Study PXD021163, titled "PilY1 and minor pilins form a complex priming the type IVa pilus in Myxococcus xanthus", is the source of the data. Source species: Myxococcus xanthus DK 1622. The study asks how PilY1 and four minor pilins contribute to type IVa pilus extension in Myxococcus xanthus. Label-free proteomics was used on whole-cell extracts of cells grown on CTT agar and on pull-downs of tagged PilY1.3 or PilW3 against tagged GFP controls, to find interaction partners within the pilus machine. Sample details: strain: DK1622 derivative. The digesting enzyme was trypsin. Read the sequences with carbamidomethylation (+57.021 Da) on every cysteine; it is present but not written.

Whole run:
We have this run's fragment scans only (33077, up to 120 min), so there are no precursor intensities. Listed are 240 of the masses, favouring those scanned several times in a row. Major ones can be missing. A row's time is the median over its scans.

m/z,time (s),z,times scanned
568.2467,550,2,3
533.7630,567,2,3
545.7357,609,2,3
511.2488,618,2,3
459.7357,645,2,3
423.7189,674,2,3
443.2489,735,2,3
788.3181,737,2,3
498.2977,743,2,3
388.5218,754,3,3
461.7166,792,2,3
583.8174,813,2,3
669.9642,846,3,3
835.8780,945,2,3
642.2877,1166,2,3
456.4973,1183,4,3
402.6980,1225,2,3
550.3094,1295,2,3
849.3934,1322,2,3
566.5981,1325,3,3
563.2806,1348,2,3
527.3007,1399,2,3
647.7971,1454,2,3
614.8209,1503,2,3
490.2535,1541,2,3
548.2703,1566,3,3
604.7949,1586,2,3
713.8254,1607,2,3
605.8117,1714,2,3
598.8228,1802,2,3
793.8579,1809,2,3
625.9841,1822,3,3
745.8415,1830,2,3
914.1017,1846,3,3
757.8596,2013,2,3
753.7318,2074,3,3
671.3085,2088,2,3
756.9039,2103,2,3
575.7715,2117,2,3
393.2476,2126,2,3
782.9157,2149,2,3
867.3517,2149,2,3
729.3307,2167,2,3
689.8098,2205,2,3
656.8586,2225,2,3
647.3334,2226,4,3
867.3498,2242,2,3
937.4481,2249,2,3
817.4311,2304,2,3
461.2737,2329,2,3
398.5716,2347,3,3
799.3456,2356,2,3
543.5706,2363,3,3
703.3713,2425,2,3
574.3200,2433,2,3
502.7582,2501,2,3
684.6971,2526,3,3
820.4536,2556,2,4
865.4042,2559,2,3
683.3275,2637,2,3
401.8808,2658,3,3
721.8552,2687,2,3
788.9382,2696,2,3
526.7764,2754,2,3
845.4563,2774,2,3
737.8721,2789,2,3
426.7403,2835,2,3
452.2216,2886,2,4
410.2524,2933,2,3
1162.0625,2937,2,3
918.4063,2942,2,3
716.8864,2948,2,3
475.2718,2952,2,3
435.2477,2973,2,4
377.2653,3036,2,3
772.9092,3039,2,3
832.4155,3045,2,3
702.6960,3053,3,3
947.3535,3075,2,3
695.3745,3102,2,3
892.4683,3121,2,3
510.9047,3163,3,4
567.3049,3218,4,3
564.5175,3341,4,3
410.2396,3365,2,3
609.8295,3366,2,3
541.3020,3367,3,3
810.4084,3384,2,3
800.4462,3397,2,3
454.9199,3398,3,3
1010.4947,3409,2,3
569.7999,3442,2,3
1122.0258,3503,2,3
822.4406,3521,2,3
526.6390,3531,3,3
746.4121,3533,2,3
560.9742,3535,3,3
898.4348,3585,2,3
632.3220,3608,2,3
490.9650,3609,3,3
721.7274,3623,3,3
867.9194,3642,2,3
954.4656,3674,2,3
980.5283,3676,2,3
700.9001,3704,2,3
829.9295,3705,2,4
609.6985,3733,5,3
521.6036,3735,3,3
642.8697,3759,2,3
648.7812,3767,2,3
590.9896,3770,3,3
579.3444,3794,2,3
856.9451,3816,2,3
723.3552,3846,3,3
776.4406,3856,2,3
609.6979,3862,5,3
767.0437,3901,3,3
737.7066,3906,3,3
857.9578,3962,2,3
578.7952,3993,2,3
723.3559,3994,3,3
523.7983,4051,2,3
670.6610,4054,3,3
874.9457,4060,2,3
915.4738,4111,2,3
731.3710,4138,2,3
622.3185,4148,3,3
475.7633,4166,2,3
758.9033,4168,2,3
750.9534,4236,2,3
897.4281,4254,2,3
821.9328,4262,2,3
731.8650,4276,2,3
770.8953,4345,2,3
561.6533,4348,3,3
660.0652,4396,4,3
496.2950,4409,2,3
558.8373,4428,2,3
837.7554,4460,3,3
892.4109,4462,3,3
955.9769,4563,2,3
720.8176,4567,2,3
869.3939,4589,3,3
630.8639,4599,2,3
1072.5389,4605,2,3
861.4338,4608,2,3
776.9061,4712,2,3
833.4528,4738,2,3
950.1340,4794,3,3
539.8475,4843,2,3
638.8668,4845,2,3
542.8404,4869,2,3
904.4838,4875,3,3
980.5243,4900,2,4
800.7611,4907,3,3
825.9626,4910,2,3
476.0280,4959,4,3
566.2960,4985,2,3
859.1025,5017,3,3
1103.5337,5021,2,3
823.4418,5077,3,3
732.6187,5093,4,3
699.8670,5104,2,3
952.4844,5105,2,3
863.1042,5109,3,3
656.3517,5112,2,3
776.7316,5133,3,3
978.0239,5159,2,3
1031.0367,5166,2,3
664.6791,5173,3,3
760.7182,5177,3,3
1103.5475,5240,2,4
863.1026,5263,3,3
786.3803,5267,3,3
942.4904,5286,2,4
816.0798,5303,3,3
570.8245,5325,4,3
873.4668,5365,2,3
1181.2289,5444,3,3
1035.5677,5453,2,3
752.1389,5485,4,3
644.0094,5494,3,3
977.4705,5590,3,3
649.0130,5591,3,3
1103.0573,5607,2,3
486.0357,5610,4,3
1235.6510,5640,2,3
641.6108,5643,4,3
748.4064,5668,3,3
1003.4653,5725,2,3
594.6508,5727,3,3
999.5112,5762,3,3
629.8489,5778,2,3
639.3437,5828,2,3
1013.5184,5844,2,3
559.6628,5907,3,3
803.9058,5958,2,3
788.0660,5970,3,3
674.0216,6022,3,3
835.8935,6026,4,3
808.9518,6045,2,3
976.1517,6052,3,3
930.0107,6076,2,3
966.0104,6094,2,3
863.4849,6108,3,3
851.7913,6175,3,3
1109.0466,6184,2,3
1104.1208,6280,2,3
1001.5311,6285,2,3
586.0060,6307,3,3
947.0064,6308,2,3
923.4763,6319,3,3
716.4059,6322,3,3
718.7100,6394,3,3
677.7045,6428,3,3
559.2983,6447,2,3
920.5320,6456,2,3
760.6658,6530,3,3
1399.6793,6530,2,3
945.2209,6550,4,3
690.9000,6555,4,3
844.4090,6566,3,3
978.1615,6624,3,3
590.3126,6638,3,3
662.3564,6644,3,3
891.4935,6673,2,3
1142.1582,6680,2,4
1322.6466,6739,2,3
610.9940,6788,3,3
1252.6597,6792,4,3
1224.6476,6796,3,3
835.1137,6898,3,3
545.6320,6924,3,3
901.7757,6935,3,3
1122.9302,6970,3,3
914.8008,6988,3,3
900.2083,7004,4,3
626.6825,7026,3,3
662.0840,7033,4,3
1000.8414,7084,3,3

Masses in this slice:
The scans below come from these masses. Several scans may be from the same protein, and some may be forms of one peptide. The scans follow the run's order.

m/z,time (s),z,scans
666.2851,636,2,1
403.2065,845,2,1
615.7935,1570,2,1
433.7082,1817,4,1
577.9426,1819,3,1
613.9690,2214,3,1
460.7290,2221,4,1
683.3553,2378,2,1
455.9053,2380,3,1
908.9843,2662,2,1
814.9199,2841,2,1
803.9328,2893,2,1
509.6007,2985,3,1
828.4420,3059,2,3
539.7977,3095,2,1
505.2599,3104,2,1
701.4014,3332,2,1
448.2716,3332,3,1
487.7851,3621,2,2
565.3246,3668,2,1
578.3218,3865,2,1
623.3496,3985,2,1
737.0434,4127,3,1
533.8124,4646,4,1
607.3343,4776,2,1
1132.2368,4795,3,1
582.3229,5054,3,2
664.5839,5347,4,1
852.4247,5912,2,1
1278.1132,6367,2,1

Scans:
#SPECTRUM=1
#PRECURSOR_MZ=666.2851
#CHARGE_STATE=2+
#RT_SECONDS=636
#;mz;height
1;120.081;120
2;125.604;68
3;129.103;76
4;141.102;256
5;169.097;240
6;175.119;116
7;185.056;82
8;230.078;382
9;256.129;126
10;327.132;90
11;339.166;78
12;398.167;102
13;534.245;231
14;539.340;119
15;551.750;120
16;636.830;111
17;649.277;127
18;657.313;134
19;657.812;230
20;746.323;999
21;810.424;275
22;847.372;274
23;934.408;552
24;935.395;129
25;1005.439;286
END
Peak annotations:
* 141.102 = PA-CO internal
* 169.097 = PA internal
* 175.119 = y1
* 230.078 = b2
* 256.129 = PAS internal
* 327.132 = b3
* 398.167 = b4
* 534.245 = y4
* 551.750 = y10²⁺
* 649.277 = y5
* 746.323 = y6
* 847.372 = y7
* 934.408 = y8
* 1005.439 = y9
Interpretation: DNPASTPDQACR [99%]

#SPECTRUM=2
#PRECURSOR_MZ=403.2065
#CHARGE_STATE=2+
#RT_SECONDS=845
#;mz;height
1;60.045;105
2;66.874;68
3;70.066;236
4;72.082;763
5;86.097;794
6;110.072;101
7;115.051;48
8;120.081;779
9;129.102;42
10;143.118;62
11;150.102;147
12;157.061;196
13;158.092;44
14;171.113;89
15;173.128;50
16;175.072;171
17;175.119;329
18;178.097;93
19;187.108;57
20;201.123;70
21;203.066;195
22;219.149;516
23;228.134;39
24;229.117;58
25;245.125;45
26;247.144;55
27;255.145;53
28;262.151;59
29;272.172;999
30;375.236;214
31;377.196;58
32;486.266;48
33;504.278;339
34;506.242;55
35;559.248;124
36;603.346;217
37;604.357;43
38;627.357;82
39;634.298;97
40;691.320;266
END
Peak annotations:
* 60.045 = a1
* 72.082 = imm V
* 86.097 = imm L/I
* 158.092 = y1-NH3
* 173.128 = LS-CO internal
* 175.072 = a2
* 175.119 = y1
* 201.123 = LS internal
* 203.066 = b2
* 229.117 = VE internal
* 245.125 = y2-NH3
* 262.151 = y2
* 375.236 = y3
* 486.266 = y4-H2O
* 504.278 = y4
* 603.346 = y5
Interpretation: SDVELSR [99%]

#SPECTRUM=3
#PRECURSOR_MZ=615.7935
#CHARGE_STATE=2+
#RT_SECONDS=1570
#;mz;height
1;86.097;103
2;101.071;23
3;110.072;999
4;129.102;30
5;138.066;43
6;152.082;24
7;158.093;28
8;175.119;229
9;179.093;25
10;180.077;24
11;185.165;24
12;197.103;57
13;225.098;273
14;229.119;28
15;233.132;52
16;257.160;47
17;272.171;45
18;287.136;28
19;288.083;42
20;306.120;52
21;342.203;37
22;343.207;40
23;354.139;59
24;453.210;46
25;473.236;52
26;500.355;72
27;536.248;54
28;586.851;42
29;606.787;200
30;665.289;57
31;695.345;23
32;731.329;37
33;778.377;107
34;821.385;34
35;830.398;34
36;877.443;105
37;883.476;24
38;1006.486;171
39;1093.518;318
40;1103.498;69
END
Peak annotations:
* 86.097 = imm L/I
* 110.072 = imm H
* 158.093 = y1-NH3
* 175.119 = y1
* 197.103 = a2
* 225.098 = b2
* 229.119 = EV internal
* 287.136 = y2-NH3
* 342.203 = EVL internal
* 354.139 = b3
* 453.210 = b4
* 536.248 = y4
* 606.787 = precursor-H2O²⁺
* 665.289 = y5
* 695.345 = b6
* 778.377 = y6
* 877.443 = y7
* 1006.486 = y8
* 1093.518 = y9
Interpretation: HSEVLEMTER [99%]

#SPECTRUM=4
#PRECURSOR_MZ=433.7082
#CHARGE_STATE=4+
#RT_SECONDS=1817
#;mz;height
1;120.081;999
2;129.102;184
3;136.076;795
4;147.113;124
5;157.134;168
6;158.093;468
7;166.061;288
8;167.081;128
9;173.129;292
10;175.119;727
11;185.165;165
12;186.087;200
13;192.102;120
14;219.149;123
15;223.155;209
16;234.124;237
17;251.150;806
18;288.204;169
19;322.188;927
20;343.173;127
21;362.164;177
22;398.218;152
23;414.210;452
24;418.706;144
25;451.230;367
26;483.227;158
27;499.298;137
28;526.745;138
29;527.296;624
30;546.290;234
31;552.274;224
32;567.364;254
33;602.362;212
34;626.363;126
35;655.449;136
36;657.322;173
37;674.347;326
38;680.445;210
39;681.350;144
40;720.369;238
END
Peak annotations:
* 120.081 = imm F
* 158.093 = y1-NH3
* 175.119 = y1
* 223.155 = a2
* 251.150 = b2
* 322.188 = y2
* 398.218 = b3
* 418.706 = b7²⁺
* 451.230 = y3
* 483.227 = b8²⁺
* 526.745 = b9²⁺
* 552.274 = y4
Interpretation: LHFVSHDESQTEFR [99%]
Likely also present: RADAIVQEEIR (3+, m/z 433.91): y2 288.204, b3 343.173, b4 414.210, b5 527.296, y4 546.290, b6 626.363, y5 674.347

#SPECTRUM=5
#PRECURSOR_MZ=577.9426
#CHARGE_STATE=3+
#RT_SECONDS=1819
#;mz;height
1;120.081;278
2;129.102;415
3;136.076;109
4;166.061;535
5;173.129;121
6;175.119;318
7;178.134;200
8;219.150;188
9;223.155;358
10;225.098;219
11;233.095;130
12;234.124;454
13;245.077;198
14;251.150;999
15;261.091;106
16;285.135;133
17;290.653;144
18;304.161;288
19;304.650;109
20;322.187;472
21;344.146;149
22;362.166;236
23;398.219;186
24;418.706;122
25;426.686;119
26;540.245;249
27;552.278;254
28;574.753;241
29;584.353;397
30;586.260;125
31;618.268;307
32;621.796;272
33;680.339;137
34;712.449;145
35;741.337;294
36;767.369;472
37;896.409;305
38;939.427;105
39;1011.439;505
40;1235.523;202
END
The same neutral mass as scan 4, at another charge and at about the same time. The peaks in common include that scan's b2, b3, b7²⁺, y1, y2 and y4.
Peak annotations:
* 120.081 = imm F
* 175.119 = y1
* 223.155 = a2
* 225.098 = SH internal
* 245.077 = DE internal
* 251.150 = b2
* 285.135 = HF internal
* 322.187 = y2
* 398.219 = b3
* 418.706 = b7²⁺
* 540.245 = y13³⁺
* 552.278 = y4
* 574.753 = y9²⁺
* 618.268 = y10²⁺
* 680.339 = y5
* 741.337 = y12²⁺
* 767.369 = y6
* 896.409 = y7
* 1011.439 = y8
* 1235.523 = y10
Interpretation: LHFVSHDESQTEFR [99%]

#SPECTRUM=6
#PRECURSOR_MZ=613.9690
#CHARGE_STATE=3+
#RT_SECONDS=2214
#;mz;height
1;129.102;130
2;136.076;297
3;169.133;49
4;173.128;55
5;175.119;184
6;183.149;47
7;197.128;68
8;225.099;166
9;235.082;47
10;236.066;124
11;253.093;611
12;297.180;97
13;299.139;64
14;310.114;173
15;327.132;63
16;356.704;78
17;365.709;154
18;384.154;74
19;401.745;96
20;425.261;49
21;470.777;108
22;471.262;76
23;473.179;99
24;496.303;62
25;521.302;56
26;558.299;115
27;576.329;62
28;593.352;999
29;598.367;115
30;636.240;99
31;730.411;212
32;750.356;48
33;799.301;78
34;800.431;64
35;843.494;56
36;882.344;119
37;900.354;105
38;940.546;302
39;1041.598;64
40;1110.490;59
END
Peak annotations:
* 136.076 = imm Y
* 175.119 = y1
* 225.099 = a2
* 235.082 = b2-H2O
* 253.093 = b2
* 297.180 = y5²⁺
* 299.139 = YY-CO internal
* 310.114 = b3
* 327.132 = YY internal
* 365.709 = y6²⁺
* 384.154 = GYY internal
* 425.261 = y3
* 470.777 = y8²⁺
* 473.179 = b4
* 496.303 = y4
* 521.302 = y9²⁺
* 576.329 = y5-NH3
* 593.352 = y5
* 636.240 = b5
* 730.411 = y6
* 799.301 = b6
* 843.494 = y7
* 882.344 = b7-H2O
* 900.354 = b7
* 940.546 = y8
* 1041.598 = y9
* 1110.490 = b9
Interpretation: DHGYYYTPIHPAHLR [99%]

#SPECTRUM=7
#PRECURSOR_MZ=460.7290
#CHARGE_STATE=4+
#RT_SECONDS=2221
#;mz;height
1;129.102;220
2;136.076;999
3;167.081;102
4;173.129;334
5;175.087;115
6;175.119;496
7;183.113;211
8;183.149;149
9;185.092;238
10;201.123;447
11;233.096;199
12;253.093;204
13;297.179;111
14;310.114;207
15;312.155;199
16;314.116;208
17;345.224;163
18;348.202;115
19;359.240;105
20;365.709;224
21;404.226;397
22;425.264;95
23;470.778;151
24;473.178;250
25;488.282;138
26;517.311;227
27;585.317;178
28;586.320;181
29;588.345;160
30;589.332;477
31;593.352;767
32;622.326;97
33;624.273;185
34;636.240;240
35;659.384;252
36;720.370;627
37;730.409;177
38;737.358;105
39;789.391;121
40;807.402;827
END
Same neutral mass as scan 6, in a different charge state and at about the same time. Recurring here: scan 6's b5, y1, y3, y5, y5²⁺, y6, y6²⁺ and y8²⁺.
Peak annotations:
* 136.076 = imm Y
* 175.119 = y1
* 253.093 = b2
* 297.179 = y5²⁺
* 310.114 = b3
* 348.202 = PIH internal
* 365.709 = y6²⁺
* 425.264 = y3
* 470.778 = y8²⁺
* 473.178 = b4
* 593.352 = y5
* 624.273 = b10²⁺
* 636.240 = b5
* 730.409 = y6
Interpretation: DHGYYYTPIHPAHLR [99%]

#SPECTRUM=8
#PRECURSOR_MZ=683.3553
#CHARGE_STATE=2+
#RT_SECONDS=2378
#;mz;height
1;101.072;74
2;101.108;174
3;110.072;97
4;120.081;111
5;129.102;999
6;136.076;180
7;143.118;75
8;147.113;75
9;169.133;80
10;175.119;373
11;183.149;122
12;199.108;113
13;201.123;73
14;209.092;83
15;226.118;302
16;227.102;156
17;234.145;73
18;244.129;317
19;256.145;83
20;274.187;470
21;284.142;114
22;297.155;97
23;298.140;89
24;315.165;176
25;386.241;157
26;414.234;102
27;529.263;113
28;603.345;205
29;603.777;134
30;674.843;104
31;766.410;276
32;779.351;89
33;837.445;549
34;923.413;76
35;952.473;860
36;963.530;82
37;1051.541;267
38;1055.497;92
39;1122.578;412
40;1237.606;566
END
Peak annotations:
* 101.108 = a1
* 136.076 = imm Y
* 175.119 = y1
* 201.123 = SL internal
* 226.118 = b2-H2O
* 227.102 = b2-NH3
* 244.129 = b2
* 274.187 = y2
* 297.155 = b3-H2O
* 298.140 = b3-NH3
* 315.165 = b3
* 386.241 = a4
* 414.234 = b4
* 529.263 = b5
* 603.345 = y5
* 674.843 = precursor-NH3²⁺
* 766.410 = y6
* 837.445 = y7
* 952.473 = y8
* 1051.541 = y9
* 1122.578 = y10
* 1237.606 = y11
Interpretation: KDAVDAYSLEVR [99%]

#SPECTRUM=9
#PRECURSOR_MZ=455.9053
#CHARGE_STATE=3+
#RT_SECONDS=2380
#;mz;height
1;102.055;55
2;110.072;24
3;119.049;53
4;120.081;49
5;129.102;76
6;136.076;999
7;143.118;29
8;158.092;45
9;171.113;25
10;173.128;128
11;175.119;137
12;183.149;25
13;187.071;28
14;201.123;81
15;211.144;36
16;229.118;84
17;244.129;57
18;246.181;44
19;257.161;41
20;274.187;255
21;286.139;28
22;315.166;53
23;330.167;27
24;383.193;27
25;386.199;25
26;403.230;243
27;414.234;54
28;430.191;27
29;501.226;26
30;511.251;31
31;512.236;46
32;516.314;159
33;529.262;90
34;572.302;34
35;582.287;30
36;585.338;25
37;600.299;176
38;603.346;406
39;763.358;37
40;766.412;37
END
Same neutral mass as scan 8, in a different charge state and at about the same time. The peaks in common include scan 8's b2, b3, b4, b5, y1, y2, y5 and y6.
Peak annotations:
* 102.055 = imm E
* 136.076 = imm Y
* 143.118 = AV-CO internal
* 158.092 = y1-NH3
* 171.113 = AV internal
* 173.128 = SL-CO internal
* 175.119 = y1
* 187.071 = DA internal
* 201.123 = SL internal
* 229.118 = EV internal
* 244.129 = b2
* 257.161 = y2-NH3
* 274.187 = y2
* 286.139 = DAV internal
* 315.166 = b3
* 330.167 = SLE internal
* 386.199 = y3-NH3
* 403.230 = y3
* 414.234 = b4
* 511.251 = b5-H2O
* 512.236 = b5-NH3
* 516.314 = y4
* 529.262 = b5
* 572.302 = a6
* 582.287 = b6-H2O
* 585.338 = y5-H2O
* 600.299 = b6
* 603.346 = y5
* 763.358 = b7
* 766.412 = y6
Interpretation: KDAVDAYSLEVR [99%]

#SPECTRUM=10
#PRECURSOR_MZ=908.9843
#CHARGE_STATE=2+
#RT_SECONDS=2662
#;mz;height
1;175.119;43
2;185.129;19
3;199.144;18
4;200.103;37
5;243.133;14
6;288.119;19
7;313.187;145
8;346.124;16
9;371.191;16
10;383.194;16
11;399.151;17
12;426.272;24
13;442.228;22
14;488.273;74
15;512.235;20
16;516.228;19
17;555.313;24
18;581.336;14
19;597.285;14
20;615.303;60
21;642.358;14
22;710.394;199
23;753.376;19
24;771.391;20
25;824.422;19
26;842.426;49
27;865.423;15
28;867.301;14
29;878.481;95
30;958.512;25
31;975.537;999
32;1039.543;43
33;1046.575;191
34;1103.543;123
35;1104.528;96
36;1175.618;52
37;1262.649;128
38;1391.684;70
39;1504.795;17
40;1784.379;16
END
Peak annotations:
* 175.119 = y1
* 185.129 = b2
* 200.103 = AQ internal
* 243.133 = LE internal
* 288.119 = SEA internal
* 313.187 = b3
* 346.124 = ESE internal
* 371.191 = QLE internal
* 426.272 = b4
* 442.228 = AQLE internal
* 488.273 = y11²⁺
* 555.313 = b5
* 710.394 = y8
* 753.376 = b7-H2O
* 771.391 = b7
* 824.422 = b8-H2O
* 842.426 = b8
* 878.481 = y10
* 958.512 = y11-NH3
* 975.537 = y11
* 1046.575 = y12
* 1175.618 = y13
* 1262.649 = y14
* 1391.684 = y15
Interpretation: LAQLESEAPPAPGPAAAAR [99%]

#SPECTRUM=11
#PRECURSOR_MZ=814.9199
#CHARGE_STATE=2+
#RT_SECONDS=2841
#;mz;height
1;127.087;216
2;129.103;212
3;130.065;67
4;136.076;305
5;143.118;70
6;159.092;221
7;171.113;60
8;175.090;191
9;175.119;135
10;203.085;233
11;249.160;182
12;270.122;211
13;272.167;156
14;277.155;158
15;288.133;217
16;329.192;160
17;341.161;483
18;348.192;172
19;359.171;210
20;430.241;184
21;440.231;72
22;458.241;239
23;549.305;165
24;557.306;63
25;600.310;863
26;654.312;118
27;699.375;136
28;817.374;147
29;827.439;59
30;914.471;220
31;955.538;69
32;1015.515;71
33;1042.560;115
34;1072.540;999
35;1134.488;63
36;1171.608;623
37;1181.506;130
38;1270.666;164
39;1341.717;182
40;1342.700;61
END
Peak annotations:
* 143.118 = AV-CO internal
* 159.092 = imm W
* 171.113 = AV internal
* 175.119 = y1
* 270.122 = b2-H2O
* 288.133 = b2
* 329.192 = y3
* 341.161 = b3-H2O
* 359.171 = b3
* 440.231 = b4-H2O
* 458.241 = b4
* 557.306 = b5
* 600.310 = y6
* 699.375 = y7
* 827.439 = y8
* 914.471 = y9
* 1015.515 = y10
* 1072.540 = y11
* 1171.608 = y12
* 1270.666 = y13
* 1341.717 = y14
Interpretation: WTAVVGTSQVPSSPGR [99%]

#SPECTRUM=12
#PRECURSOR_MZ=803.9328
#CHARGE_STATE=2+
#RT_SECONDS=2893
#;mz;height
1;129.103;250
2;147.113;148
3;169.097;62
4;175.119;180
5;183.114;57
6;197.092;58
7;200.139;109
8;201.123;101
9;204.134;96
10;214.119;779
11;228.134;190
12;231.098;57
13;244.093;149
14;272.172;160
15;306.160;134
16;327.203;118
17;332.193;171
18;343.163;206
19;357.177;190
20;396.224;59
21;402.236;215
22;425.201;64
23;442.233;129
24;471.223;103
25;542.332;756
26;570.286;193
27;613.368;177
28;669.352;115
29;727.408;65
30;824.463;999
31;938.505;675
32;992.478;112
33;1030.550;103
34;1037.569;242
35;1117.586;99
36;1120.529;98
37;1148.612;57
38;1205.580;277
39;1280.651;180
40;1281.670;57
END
Peak annotations:
* 129.103 = y1-H2O
* 147.113 = y1
* 169.097 = AP internal
* 197.092 = b2-NH3
* 200.139 = NL-CO internal
* 214.119 = b2
* 228.134 = NL internal
* 244.093 = DQ internal
* 327.203 = b3
* 332.193 = y3
* 343.163 = NLD internal
* 357.177 = LDQ internal
* 396.224 = NAPL internal
* 425.201 = b4-NH3
* 442.233 = b4
* 471.223 = NLDQ internal
* 542.332 = y5
* 570.286 = b5
* 613.368 = y6
* 669.352 = b6
* 727.408 = y7
* 824.463 = y8
* 938.505 = y9
* 1037.569 = y10
* 1148.612 = y11-NH3
* 1280.651 = y12
Interpretation: VNLDQVNPNAPLGQK [99%]

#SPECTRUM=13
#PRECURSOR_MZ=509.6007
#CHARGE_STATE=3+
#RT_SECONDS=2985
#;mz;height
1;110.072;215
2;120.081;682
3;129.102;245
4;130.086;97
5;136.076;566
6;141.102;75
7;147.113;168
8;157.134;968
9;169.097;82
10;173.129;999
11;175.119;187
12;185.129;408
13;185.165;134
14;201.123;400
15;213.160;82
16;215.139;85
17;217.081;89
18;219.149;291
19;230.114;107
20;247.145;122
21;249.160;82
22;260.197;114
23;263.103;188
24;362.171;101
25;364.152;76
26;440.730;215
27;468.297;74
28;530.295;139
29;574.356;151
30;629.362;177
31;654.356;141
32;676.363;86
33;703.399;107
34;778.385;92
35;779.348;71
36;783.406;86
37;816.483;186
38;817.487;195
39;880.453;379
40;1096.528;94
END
Peak annotations:
* 110.072 = imm H
* 120.081 = imm F
* 129.102 = y1-H2O
* 130.086 = y1-NH3
* 147.113 = y1
* 157.134 = a2
* 185.129 = b2
* 185.165 = IV-CO internal
* 213.160 = IV internal
* 217.081 = DT internal
* 219.149 = VF-CO internal
* 247.145 = VF internal
* 260.197 = y2
* 263.103 = FD internal
* 362.171 = VFD internal
* 364.152 = FDT internal
* 440.730 = y8²⁺
* 468.297 = y4
* 654.356 = y6
* 783.406 = y7
* 880.453 = y8
* 1096.528 = y10
Interpretation: AIVFDTPEGEAHLK [99%]

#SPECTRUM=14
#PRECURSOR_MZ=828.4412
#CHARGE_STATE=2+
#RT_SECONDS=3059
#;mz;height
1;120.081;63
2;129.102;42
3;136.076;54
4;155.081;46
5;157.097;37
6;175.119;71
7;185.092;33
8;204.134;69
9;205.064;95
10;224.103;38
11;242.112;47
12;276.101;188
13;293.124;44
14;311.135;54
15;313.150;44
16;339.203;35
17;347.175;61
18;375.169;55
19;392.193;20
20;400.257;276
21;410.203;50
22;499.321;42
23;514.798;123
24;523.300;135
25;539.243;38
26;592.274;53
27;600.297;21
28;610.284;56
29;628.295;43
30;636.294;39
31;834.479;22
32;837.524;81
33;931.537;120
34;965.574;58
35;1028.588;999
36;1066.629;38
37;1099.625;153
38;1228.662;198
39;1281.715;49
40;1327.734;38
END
Peak annotations:
* 155.081 = b2
* 157.097 = PS-CO internal
* 175.119 = y1
* 185.092 = PS internal
* 224.103 = b3-H2O
* 242.112 = b3
* 311.135 = b4-H2O
* 410.203 = b5-H2O
* 514.798 = y10²⁺
* 523.300 = y5
* 539.243 = b6-H2O
* 600.297 = a7
* 610.284 = b7-H2O
* 628.295 = b7
* 834.479 = y8
* 931.537 = y9
* 1028.588 = y10
* 1099.625 = y11
* 1228.662 = y12
* 1327.734 = y13
Interpretation: GPSSVEAPPPLTPPGPR [99%]
Likely also present: GM[Oxidation]AVTNTGAPIQVPVGK (2+, m/z 828.44): y2 204.134, b2 205.064, b3 276.101, b4 375.169, y4 400.257, y5 499.321, y8 837.524, y10 965.574, y11 1066.629, y13 1281.715

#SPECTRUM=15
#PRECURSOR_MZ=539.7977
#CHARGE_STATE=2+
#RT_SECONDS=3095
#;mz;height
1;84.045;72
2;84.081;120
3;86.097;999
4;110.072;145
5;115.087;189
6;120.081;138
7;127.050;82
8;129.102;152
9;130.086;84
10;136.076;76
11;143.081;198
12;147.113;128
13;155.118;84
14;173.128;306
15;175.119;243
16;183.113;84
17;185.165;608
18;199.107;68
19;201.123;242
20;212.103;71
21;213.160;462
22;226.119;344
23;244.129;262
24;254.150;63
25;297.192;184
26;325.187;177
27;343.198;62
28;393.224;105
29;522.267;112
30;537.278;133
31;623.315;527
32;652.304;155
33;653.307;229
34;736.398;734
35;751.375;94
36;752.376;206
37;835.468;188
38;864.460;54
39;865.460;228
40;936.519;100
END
Peak annotations:
* 84.045 = imm E-H2O
* 86.097 = imm L/I
* 115.087 = a2
* 120.081 = imm F
* 143.081 = b2
* 173.128 = TV-CO internal
* 175.119 = y1
* 183.113 = TV-H2O internal
* 201.123 = TV internal
* 226.119 = b3-H2O
* 244.129 = b3
* 325.187 = b4-H2O
* 343.198 = b4
* 393.224 = y3
* 522.267 = y4
* 623.315 = y5
* 736.398 = y6
* 835.468 = y7
* 936.519 = y8
Interpretation: AATVITEAFR [99%]
Likely also present: VIIVDGASFR (2+, m/z 538.81): b2 213.160, y5 537.278, y6 652.304, y7 751.375, y8 864.460

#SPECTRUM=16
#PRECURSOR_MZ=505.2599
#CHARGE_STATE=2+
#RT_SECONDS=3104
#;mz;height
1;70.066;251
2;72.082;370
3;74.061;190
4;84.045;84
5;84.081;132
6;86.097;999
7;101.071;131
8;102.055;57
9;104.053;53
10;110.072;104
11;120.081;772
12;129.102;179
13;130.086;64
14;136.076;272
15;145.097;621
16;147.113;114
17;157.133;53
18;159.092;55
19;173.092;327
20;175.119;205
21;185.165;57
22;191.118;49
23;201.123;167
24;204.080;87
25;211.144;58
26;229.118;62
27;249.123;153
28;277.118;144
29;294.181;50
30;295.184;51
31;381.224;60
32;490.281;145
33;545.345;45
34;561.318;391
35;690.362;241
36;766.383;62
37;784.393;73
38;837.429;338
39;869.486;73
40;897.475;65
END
Peak annotations:
* 74.061 = a1
* 84.045 = imm E-H2O
* 86.097 = imm L/I
* 102.055 = imm E
* 104.053 = imm M
* 120.081 = imm F
* 145.097 = a2
* 173.092 = b2
* 175.119 = y1
* 249.123 = FE-CO internal
* 277.118 = FE internal
* 490.281 = y4
* 561.318 = y5
* 690.362 = y6
* 837.429 = y7
Interpretation: TAFEAALMR [99%]

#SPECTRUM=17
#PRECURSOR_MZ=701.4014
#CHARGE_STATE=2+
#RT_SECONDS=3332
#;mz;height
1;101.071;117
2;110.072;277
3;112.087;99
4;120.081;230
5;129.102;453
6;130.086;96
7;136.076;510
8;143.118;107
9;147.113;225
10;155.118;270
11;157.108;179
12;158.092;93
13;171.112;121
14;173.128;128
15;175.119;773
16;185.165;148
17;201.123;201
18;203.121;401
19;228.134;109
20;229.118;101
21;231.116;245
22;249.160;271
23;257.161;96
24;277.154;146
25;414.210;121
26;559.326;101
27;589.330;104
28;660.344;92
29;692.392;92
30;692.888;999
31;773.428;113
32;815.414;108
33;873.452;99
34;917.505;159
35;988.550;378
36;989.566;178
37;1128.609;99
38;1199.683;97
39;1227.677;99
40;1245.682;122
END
Peak annotations:
* 101.071 = imm Q
* 112.087 = imm R-NH3
* 120.081 = imm F
* 157.108 = y1-H2O
* 158.092 = y1-NH3
* 175.119 = y1
* 228.134 = VGA internal
* 257.161 = y2-NH3
* 414.210 = b4
* 559.326 = y10²⁺
* 660.344 = b6
* 692.392 = precursor-H2O²⁺
* 692.888 = precursor-NH3²⁺
* 773.428 = b7
* 1128.609 = b11
* 1199.683 = a12
* 1227.677 = b12
* 1245.682 = y12
Interpretation: RGAEFVIQVGAVR [99%]

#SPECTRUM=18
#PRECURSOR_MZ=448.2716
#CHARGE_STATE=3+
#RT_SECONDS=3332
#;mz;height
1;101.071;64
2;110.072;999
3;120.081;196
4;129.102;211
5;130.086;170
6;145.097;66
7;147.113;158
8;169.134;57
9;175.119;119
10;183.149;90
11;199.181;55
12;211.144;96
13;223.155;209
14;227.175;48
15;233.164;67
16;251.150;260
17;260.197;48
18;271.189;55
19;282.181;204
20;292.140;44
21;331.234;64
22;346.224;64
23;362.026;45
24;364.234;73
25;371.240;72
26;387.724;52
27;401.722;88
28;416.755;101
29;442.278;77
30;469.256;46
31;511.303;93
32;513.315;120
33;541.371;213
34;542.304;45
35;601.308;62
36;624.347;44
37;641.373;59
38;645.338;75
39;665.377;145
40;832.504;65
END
Peak annotations:
* 110.072 = imm H
* 120.081 = imm F
* 129.102 = y1-H2O
* 130.086 = y1-NH3
* 147.113 = y1
* 183.149 = PL-CO internal
* 199.181 = LL-CO internal
* 211.144 = PL internal
* 223.155 = a2
* 227.175 = LL internal
* 251.150 = b2
* 260.197 = y2
* 271.189 = y5²⁺
* 282.181 = PLA internal
* 292.140 = PGH internal
* 331.234 = y3
* 346.224 = b3-H2O
* 364.234 = b3
* 401.722 = b7²⁺
* 416.755 = y8²⁺
* 511.303 = b4
* 541.371 = y5
* 542.304 = b10²⁺
* 665.377 = b6
* 832.504 = y8
Interpretation: HLLFPGHPLALK [99%]

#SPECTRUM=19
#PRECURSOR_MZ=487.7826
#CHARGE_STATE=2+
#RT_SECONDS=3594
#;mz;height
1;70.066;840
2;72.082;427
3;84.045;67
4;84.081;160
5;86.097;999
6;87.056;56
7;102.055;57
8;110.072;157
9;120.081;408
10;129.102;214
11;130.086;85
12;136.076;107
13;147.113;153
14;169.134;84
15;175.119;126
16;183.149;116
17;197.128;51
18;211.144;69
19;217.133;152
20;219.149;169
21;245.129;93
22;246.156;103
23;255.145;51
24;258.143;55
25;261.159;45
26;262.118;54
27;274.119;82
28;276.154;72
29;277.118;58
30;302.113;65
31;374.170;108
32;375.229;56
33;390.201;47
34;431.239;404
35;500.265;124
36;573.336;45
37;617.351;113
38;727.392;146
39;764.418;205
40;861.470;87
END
Peak annotations:
* 70.066 = imm P
* 72.082 = imm V
* 84.045 = imm E-H2O
* 84.081 = imm K-NH3
* 86.097 = imm L/I
* 102.055 = imm E
* 120.081 = imm F
* 129.102 = y1-H2O
* 130.086 = y1-NH3
* 147.113 = y1
* 183.149 = a2
* 211.144 = b2
* 217.133 = PF-CO internal
* 245.129 = PF internal
* 258.143 = y2-H2O
* 276.154 = y2
* 277.118 = FE internal
* 374.170 = PFE internal
* 390.201 = FEI internal
* 431.239 = y7²⁺
* 617.351 = y5
* 764.418 = y6
* 861.470 = y7
Interpretation: LPFEIVEK [99%]

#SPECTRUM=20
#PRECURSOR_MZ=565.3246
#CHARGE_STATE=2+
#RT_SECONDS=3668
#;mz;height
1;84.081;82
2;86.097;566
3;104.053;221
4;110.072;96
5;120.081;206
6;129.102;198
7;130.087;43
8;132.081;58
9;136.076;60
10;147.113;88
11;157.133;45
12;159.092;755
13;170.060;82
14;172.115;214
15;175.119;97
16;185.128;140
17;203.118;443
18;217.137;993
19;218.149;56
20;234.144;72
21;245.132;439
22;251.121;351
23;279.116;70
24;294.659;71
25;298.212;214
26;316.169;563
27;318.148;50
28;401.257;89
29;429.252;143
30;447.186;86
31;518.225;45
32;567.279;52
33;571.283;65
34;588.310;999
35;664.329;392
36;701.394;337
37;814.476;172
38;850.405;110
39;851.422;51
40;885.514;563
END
Peak annotations:
* 86.097 = imm L/I
* 104.053 = imm M
* 157.133 = IA-CO internal
* 175.119 = y1
* 185.128 = IA internal
* 217.137 = a2
* 245.132 = b2
* 294.659 = y6²⁺
* 298.212 = IAL internal
* 316.169 = b3
* 401.257 = a4
* 429.252 = b4
* 571.283 = y6-NH3
* 588.310 = y6
* 701.394 = y7
* 814.476 = y8
* 885.514 = y9
Interpretation: MIALLPTSGAR [99%]

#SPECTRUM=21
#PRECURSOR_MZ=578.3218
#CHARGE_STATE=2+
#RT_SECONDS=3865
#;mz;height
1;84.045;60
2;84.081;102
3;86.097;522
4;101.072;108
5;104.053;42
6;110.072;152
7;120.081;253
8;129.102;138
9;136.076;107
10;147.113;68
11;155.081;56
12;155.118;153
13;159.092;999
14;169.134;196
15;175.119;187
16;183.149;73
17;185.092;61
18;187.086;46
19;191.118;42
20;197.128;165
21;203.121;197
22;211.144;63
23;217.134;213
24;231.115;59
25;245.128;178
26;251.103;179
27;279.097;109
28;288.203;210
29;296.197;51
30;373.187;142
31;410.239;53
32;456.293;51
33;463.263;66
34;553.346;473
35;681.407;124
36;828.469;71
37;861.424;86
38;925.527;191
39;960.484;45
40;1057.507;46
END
Peak annotations:
* 84.045 = imm Q-NH3
* 86.097 = imm L/I
* 101.072 = imm Q
* 104.053 = imm M
* 120.081 = imm F
* 175.119 = y1
* 203.121 = a2
* 231.115 = b2
* 288.203 = y2
* 373.187 = PFQ internal
* 456.293 = y4
* 463.263 = y8²⁺
* 553.346 = y5
* 681.407 = y6
* 828.469 = y7
* 925.527 = y8
Interpretation: VMPFQPPAIR [99%]

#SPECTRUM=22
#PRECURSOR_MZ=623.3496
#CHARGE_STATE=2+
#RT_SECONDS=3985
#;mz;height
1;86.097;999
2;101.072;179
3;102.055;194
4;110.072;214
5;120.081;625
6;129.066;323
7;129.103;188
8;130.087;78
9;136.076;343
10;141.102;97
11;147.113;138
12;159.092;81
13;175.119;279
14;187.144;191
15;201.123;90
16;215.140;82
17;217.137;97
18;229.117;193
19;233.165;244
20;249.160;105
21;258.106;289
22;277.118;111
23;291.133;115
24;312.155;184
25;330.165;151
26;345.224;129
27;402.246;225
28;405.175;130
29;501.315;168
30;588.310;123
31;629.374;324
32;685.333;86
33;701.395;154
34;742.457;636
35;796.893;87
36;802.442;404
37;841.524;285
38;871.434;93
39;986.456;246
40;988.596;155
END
Peak annotations:
* 86.097 = imm L/I
* 101.072 = a2
* 102.055 = imm E
* 120.081 = imm F
* 129.066 = b2
* 175.119 = y1
* 258.106 = b3
* 277.118 = EF internal
* 345.224 = y3
* 402.246 = y4
* 405.175 = b4
* 501.315 = y5
* 629.374 = y6
* 742.457 = y7
* 841.524 = y8
* 988.596 = y9
Interpretation: GAEFVIQVGAVR [99%]

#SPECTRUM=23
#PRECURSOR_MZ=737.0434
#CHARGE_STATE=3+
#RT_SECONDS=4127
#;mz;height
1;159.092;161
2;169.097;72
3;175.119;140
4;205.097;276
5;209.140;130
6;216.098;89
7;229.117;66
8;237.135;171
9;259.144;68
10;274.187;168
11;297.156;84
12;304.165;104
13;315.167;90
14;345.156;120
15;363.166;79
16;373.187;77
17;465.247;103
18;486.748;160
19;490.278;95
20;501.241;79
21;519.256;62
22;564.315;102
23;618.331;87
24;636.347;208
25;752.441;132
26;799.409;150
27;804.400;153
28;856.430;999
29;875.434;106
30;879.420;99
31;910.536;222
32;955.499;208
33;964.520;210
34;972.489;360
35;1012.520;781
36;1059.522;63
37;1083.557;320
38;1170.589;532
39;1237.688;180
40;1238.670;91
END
Peak annotations:
* 159.092 = imm W
* 175.119 = y1
* 237.135 = b2-NH3
* 373.187 = QPF internal
* 486.748 = y9²⁺
* 490.278 = y4
* 618.331 = y5
* 752.441 = b7
* 804.400 = y7
* 875.434 = y8
* 964.520 = b9
* 972.489 = y9
* 1059.522 = y10
Interpretation: RPNIGITPDWSPAGEQPFAR [90%]
Likely also present: FGVSAGVGYSFGAVR (2+, m/z 737.38): b2 205.097, y2 274.187, b3 304.165, b6 519.256, y6 636.347, y7 799.409, y8 856.430, y9 955.499, y10 1012.520, y11 1083.557, y12 1170.589

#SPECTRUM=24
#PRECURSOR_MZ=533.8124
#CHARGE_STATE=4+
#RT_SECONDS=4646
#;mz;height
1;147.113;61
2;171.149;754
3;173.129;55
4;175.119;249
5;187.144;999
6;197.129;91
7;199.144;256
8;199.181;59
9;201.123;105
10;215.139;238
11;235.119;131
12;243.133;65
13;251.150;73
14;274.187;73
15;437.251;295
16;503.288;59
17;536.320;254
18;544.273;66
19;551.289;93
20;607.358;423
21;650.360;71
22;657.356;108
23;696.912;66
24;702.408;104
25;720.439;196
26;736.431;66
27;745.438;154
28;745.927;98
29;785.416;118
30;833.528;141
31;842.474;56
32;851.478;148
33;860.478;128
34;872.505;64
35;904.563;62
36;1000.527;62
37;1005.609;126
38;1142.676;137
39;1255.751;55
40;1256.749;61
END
Peak annotations:
* 171.149 = a2
* 173.129 = VT-CO internal
* 175.119 = y1
* 187.144 = TI-CO internal
* 197.129 = TI-H2O internal
* 199.144 = b2
* 201.123 = VT internal
* 215.139 = TI internal
* 235.119 = PH internal
* 243.133 = IE internal
* 251.150 = HL internal
* 274.187 = y2
* 437.251 = y3
* 536.320 = y4
* 607.358 = y5
* 650.360 = b12²⁺
* 696.912 = y12²⁺
* 720.439 = y6
* 736.431 = y13-H2O²⁺
* 745.438 = y13²⁺
* 833.528 = y7
* 851.478 = y15-H2O²⁺
* 860.478 = y15²⁺
* 904.563 = y8
* 1005.609 = y9
* 1142.676 = y10
* 1255.751 = y11
* 1256.749 = y11 13C
Interpretation: VVTIETPHLHTALLAVYVR [99%]

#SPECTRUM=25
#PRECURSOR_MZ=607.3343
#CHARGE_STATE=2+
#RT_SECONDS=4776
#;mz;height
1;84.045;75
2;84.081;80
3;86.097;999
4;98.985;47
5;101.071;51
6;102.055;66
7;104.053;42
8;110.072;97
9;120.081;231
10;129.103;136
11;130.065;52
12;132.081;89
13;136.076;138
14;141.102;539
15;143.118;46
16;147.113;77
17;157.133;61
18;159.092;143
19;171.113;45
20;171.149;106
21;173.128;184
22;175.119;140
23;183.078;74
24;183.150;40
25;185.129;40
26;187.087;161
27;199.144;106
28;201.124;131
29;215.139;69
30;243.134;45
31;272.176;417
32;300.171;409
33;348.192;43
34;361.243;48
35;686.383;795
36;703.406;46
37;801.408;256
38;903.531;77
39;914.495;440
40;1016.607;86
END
Peak annotations:
* 84.045 = imm E-H2O
* 86.097 = imm L/I
* 102.055 = imm E
* 157.133 = LA-CO internal
* 159.092 = imm W
* 175.119 = y1
* 185.129 = LA internal
* 215.139 = EL-CO internal
* 243.134 = EL internal
* 272.176 = a2
* 300.171 = b2
* 686.383 = y6
* 801.408 = y7
* 914.495 = y8
Interpretation: LWLDPTELAR [90%]

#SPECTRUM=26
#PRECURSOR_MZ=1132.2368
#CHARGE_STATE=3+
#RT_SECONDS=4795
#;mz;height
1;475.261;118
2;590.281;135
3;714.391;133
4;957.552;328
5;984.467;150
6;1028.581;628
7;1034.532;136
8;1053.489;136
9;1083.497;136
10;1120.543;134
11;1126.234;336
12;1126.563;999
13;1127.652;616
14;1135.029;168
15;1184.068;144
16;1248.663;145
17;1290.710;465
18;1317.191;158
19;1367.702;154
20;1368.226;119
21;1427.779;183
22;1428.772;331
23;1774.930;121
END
Peak annotations:
* 475.261 = y5
* 714.391 = y14²⁺
* 957.552 = y10
* 984.467 = b17²⁺
* 1028.581 = y11
* 1126.234 = precursor-H2O³⁺
* 1126.563 = precursor-NH3³⁺
* 1127.652 = y12
* 1184.068 = b20²⁺
* 1290.710 = y13
* 1427.779 = y14
Interpretation: ESVTNMTHTQILEHFAQHYVAGNIVVTAAGR [60%]; else something unlisted [40%]

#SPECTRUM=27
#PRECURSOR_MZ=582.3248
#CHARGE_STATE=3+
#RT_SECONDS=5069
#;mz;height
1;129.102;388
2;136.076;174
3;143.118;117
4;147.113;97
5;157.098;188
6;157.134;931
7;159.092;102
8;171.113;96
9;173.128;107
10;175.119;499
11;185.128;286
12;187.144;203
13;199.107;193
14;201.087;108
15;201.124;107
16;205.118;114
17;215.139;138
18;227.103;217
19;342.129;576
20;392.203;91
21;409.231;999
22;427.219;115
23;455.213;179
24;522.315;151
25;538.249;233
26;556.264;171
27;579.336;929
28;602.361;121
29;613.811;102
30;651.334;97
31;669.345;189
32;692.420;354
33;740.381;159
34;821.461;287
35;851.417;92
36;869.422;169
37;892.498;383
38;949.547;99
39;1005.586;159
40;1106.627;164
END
Peak annotations:
* 143.118 = LG-CO internal
* 157.134 = a2
* 171.113 = LG internal
* 175.119 = y1
* 185.128 = b2
* 187.144 = LT-CO internal
* 199.107 = PE-CO internal
* 201.087 = AE internal
* 205.118 = y3²⁺
* 215.139 = LT internal
* 227.103 = PE internal
* 342.129 = PED internal
* 392.203 = y3-NH3
* 409.231 = y3
* 455.213 = LPED internal
* 522.315 = y4
* 556.264 = PEDLT internal
* 579.336 = y5
* 669.345 = PEDLTL internal
* 692.420 = y6
* 740.381 = b7
* 821.461 = y7
* 892.498 = y8
* 1005.586 = y9
* 1106.627 = y10
Interpretation: ALPEDLTLAELGLPHR [99%]

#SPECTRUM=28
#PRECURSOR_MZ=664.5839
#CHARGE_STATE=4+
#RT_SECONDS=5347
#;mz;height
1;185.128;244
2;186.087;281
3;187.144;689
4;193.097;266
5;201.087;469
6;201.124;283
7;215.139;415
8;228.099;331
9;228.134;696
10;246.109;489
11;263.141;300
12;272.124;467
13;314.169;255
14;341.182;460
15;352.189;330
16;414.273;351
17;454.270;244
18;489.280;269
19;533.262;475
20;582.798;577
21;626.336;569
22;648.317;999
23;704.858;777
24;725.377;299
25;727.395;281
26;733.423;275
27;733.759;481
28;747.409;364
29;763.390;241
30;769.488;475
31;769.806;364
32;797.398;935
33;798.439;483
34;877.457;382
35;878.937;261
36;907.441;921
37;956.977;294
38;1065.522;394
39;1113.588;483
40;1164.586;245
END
Peak annotations:
* 185.128 = LA internal
* 186.087 = GQ internal
* 187.144 = TL-CO internal
* 201.087 = AE internal
* 215.139 = TL internal
* 228.099 = b3-H2O
* 228.134 = AVG internal
* 246.109 = b3
* 272.124 = AEA internal
* 314.169 = LAE internal
* 341.182 = b4-H2O
* 454.270 = b5-H2O
* 489.280 = y4
* 533.262 = y9²⁺
* 582.798 = y10²⁺
* 626.336 = y5
* 648.317 = y11²⁺
* 704.858 = y12²⁺
* 725.377 = b8-H2O
* 763.390 = y6
* 797.398 = y14²⁺
* 878.937 = y15²⁺
* 907.441 = y16²⁺
* 956.977 = y17²⁺
* 1065.522 = y9
* 1164.586 = y10
Interpretation: SGTLLAEAVGYGQLMVNSTHHQSVR [90%]

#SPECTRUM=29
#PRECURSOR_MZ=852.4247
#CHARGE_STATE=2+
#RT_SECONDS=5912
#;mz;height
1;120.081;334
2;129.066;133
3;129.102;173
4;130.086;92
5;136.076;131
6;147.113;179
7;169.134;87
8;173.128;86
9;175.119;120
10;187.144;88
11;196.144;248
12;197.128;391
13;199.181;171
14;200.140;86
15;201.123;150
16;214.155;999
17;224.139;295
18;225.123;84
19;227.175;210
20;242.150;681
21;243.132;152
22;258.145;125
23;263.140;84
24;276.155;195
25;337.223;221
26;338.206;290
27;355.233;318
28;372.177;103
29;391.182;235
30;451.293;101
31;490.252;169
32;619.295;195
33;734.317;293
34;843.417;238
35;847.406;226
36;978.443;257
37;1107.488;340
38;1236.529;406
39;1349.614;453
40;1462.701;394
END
Peak annotations:
* 129.102 = y1-H2O
* 130.086 = y1-NH3
* 147.113 = y1
* 199.181 = II-CO internal
* 214.155 = a2
* 224.139 = b2-H2O
* 225.123 = b2-NH3
* 227.175 = II internal
* 242.150 = b2
* 243.132 = LE internal
* 258.145 = y2-H2O
* 276.155 = y2
* 337.223 = b3-H2O
* 338.206 = b3-NH3
* 355.233 = b3
* 372.177 = LEE internal
* 391.182 = y3
* 451.293 = b4-NH3
* 490.252 = y4
* 619.295 = y5
* 734.317 = y6
* 843.417 = precursor-H2O²⁺
* 847.406 = y7
* 978.443 = y8
* 1107.488 = y9
* 1236.529 = y10
* 1349.614 = y11
* 1462.701 = y12
Interpretation: QIILEEMLDEVDEK [99%]

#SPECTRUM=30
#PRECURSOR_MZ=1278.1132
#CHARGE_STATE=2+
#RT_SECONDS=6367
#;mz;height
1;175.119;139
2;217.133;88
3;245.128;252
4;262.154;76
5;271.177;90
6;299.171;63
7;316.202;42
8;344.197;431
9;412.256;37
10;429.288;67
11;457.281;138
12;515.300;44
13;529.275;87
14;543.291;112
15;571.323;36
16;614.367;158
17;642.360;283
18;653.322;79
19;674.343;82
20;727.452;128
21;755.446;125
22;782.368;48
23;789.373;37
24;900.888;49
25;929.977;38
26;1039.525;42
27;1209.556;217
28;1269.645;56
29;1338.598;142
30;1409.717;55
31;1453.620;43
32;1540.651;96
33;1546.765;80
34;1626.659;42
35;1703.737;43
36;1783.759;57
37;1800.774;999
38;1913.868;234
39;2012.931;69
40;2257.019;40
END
Peak annotations:
* 175.119 = y1
* 217.133 = PF-CO internal
* 245.128 = PF internal
* 271.177 = a4
* 299.171 = b4
* 344.197 = PFV internal
* 457.281 = LPFV internal
* 515.300 = a6
* 543.291 = b6
* 614.367 = a7
* 642.360 = b7
* 653.322 = y5
* 727.452 = a8
* 755.446 = b8
* 782.368 = y6
* 900.888 = y15²⁺
* 1209.556 = y10
* 1338.598 = y11
* 1453.620 = y12
* 1540.651 = y13
* 1703.737 = y14
* 1783.759 = y15-NH3
* 1800.774 = y15
* 1913.868 = y16
* 2012.931 = y17
Interpretation: AGGLPFVLPYSDEPACVESYLDR [99%]

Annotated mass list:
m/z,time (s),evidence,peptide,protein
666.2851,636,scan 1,DNPASTPDQACR,Pilus biogenesis operon protein (Q1DFD7)
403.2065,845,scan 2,SDVELSR,arsenite-transporting ATPase (Q1D4F4)
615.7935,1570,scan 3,HSEVLEMTER,"Peptidase, M16 (Pitrilysin) family (Q1D2D3)"
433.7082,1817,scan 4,LHFVSHDESQTEFR,"Peptidase, M16 (Pitrilysin) family (Q1D2D3)"
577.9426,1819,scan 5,LHFVSHDESQTEFR,"Peptidase, M16 (Pitrilysin) family (Q1D2D3)"
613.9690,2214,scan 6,DHGYYYTPIHPAHLR,"Peptidase, M16 (Pitrilysin) family (Q1D2D3)"
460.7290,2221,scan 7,DHGYYYTPIHPAHLR,"Peptidase, M16 (Pitrilysin) family (Q1D2D3)"
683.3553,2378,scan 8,KDAVDAYSLEVR,arsenite-transporting ATPase (Q1D4F4)
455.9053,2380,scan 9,KDAVDAYSLEVR,arsenite-transporting ATPase (Q1D4F4)
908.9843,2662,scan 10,LAQLESEAPPAPGPAAAAR,DnaK family protein (Q1D5W3)
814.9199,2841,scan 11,WTAVVGTSQVPSSPGR,Pilus biogenesis operon protein (Q1DFD7)
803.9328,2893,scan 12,VNLDQVNPNAPLGQK,Pilus biogenesis operon protein (Q1DFD7)
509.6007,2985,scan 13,AIVFDTPEGEAHLK,frzB
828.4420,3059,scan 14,GPSSVEAPPPLTPPGPR,"Peptidase, M16 (Pitrilysin) family (Q1D2D3)"
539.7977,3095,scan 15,AATVITEAFR,"Peptidase, M16 (Pitrilysin) family (Q1D2D3)"
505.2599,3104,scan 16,TAFEAALMR,Class I glutamine amidotransferase family protein (Q1D283)
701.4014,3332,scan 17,RGAEFVIQVGAVR,arsenite-transporting ATPase (Q1D4F4)
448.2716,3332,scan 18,HLLFPGHPLALK,"Peptidase, M16 (Pitrilysin) family (Q1D2D3)"
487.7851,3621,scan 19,LPFEIVEK,"Peptidase, M16 (Pitrilysin) family (Q1D2D3)"
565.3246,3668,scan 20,MIALLPTSGAR,arsenite-transporting ATPase (Q1D4F4)
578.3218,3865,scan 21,VMPFQPPAIR,"Efflux transporter, HAE1 family, inner membrane component (Q1D2D6)"
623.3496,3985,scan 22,GAEFVIQVGAVR,arsenite-transporting ATPase (Q1D4F4)
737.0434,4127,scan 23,RPNIGITPDWSPAGEQPFAR,Class I glutamine amidotransferase family protein (Q1D283)
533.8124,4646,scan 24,VVTIETPHLHTALLAVYVR,"Peptidase, M16 (Pitrilysin) family (Q1D2D3)"
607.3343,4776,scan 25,LWLDPTELAR,"Efflux transporter, HAE1 family, inner membrane component (Q1D2D6)"
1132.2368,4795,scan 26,ESVTNMTHTQILEHFAQHYVAGNIVVTAAGR (uncertain),"Peptidase, M16 (Pitrilysin) family (Q1D2D3), if the peptide is right"
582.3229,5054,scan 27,ALPEDLTLAELGLPHR,frzB
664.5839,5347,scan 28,SGTLLAEAVGYGQLMVNSTHHQSVR,Class I glutamine amidotransferase family protein (Q1D283)
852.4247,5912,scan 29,QIILEEMLDEVDEK,"Peptidase, M16 (Pitrilysin) family (Q1D2D3)"
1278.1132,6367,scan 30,AGGLPFVLPYSDEPACVESYLDR,Class I glutamine amidotransferase family protein (Q1D283)

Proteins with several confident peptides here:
- Scans 1, 11 and 12: 3 peptides of Pilus biogenesis operon protein (MXAN_0362, Q1DFD7). These scans cover residues 401-412, 1105-1120 and 1187-1201 of its 1419 residues.
- Scans 2, 8, 9, 17, 20 and 22: 5 peptides of arsenite-transporting ATPase (MXAN_4294, Q1D4F4). These scans cover residues 316-327, 334-353 and 361-371 of its 387 residues.
- Scans 3, 4, 5, 6, 7, 14, 15, 18, 19, 24 and 29: 9 peptides of Peptidase, M16 (Pitrilysin) family (MXAN_5035, Q1D2D3). These scans cover residues 16-34, 86-100, 123-136, 148-159, 198-207, 215-245, 276-283 and 314-323 of its 443 residues. Scan 26 may belong here too.
- Scans 13 and 27: 2 peptides of Frizzy aggregation protein FrzB (frzB, P43499). These scans cover residues 26-41 and 45-58 of its 112 residues.
- Scans 16, 23, 28 and 30: 4 peptides of Class I glutamine amidotransferase family protein (MXAN_5086, Q1D283). These scans cover residues 14-33, 47-69, 103-111 and 169-193 of its 254 residues.
- Scans 21 and 25: 2 peptides of Efflux transporter, HAE1 family, inner membrane component (MXAN_5032, Q1D2D6). These scans cover residues 188-197 and 658-667 of its 1048 residues.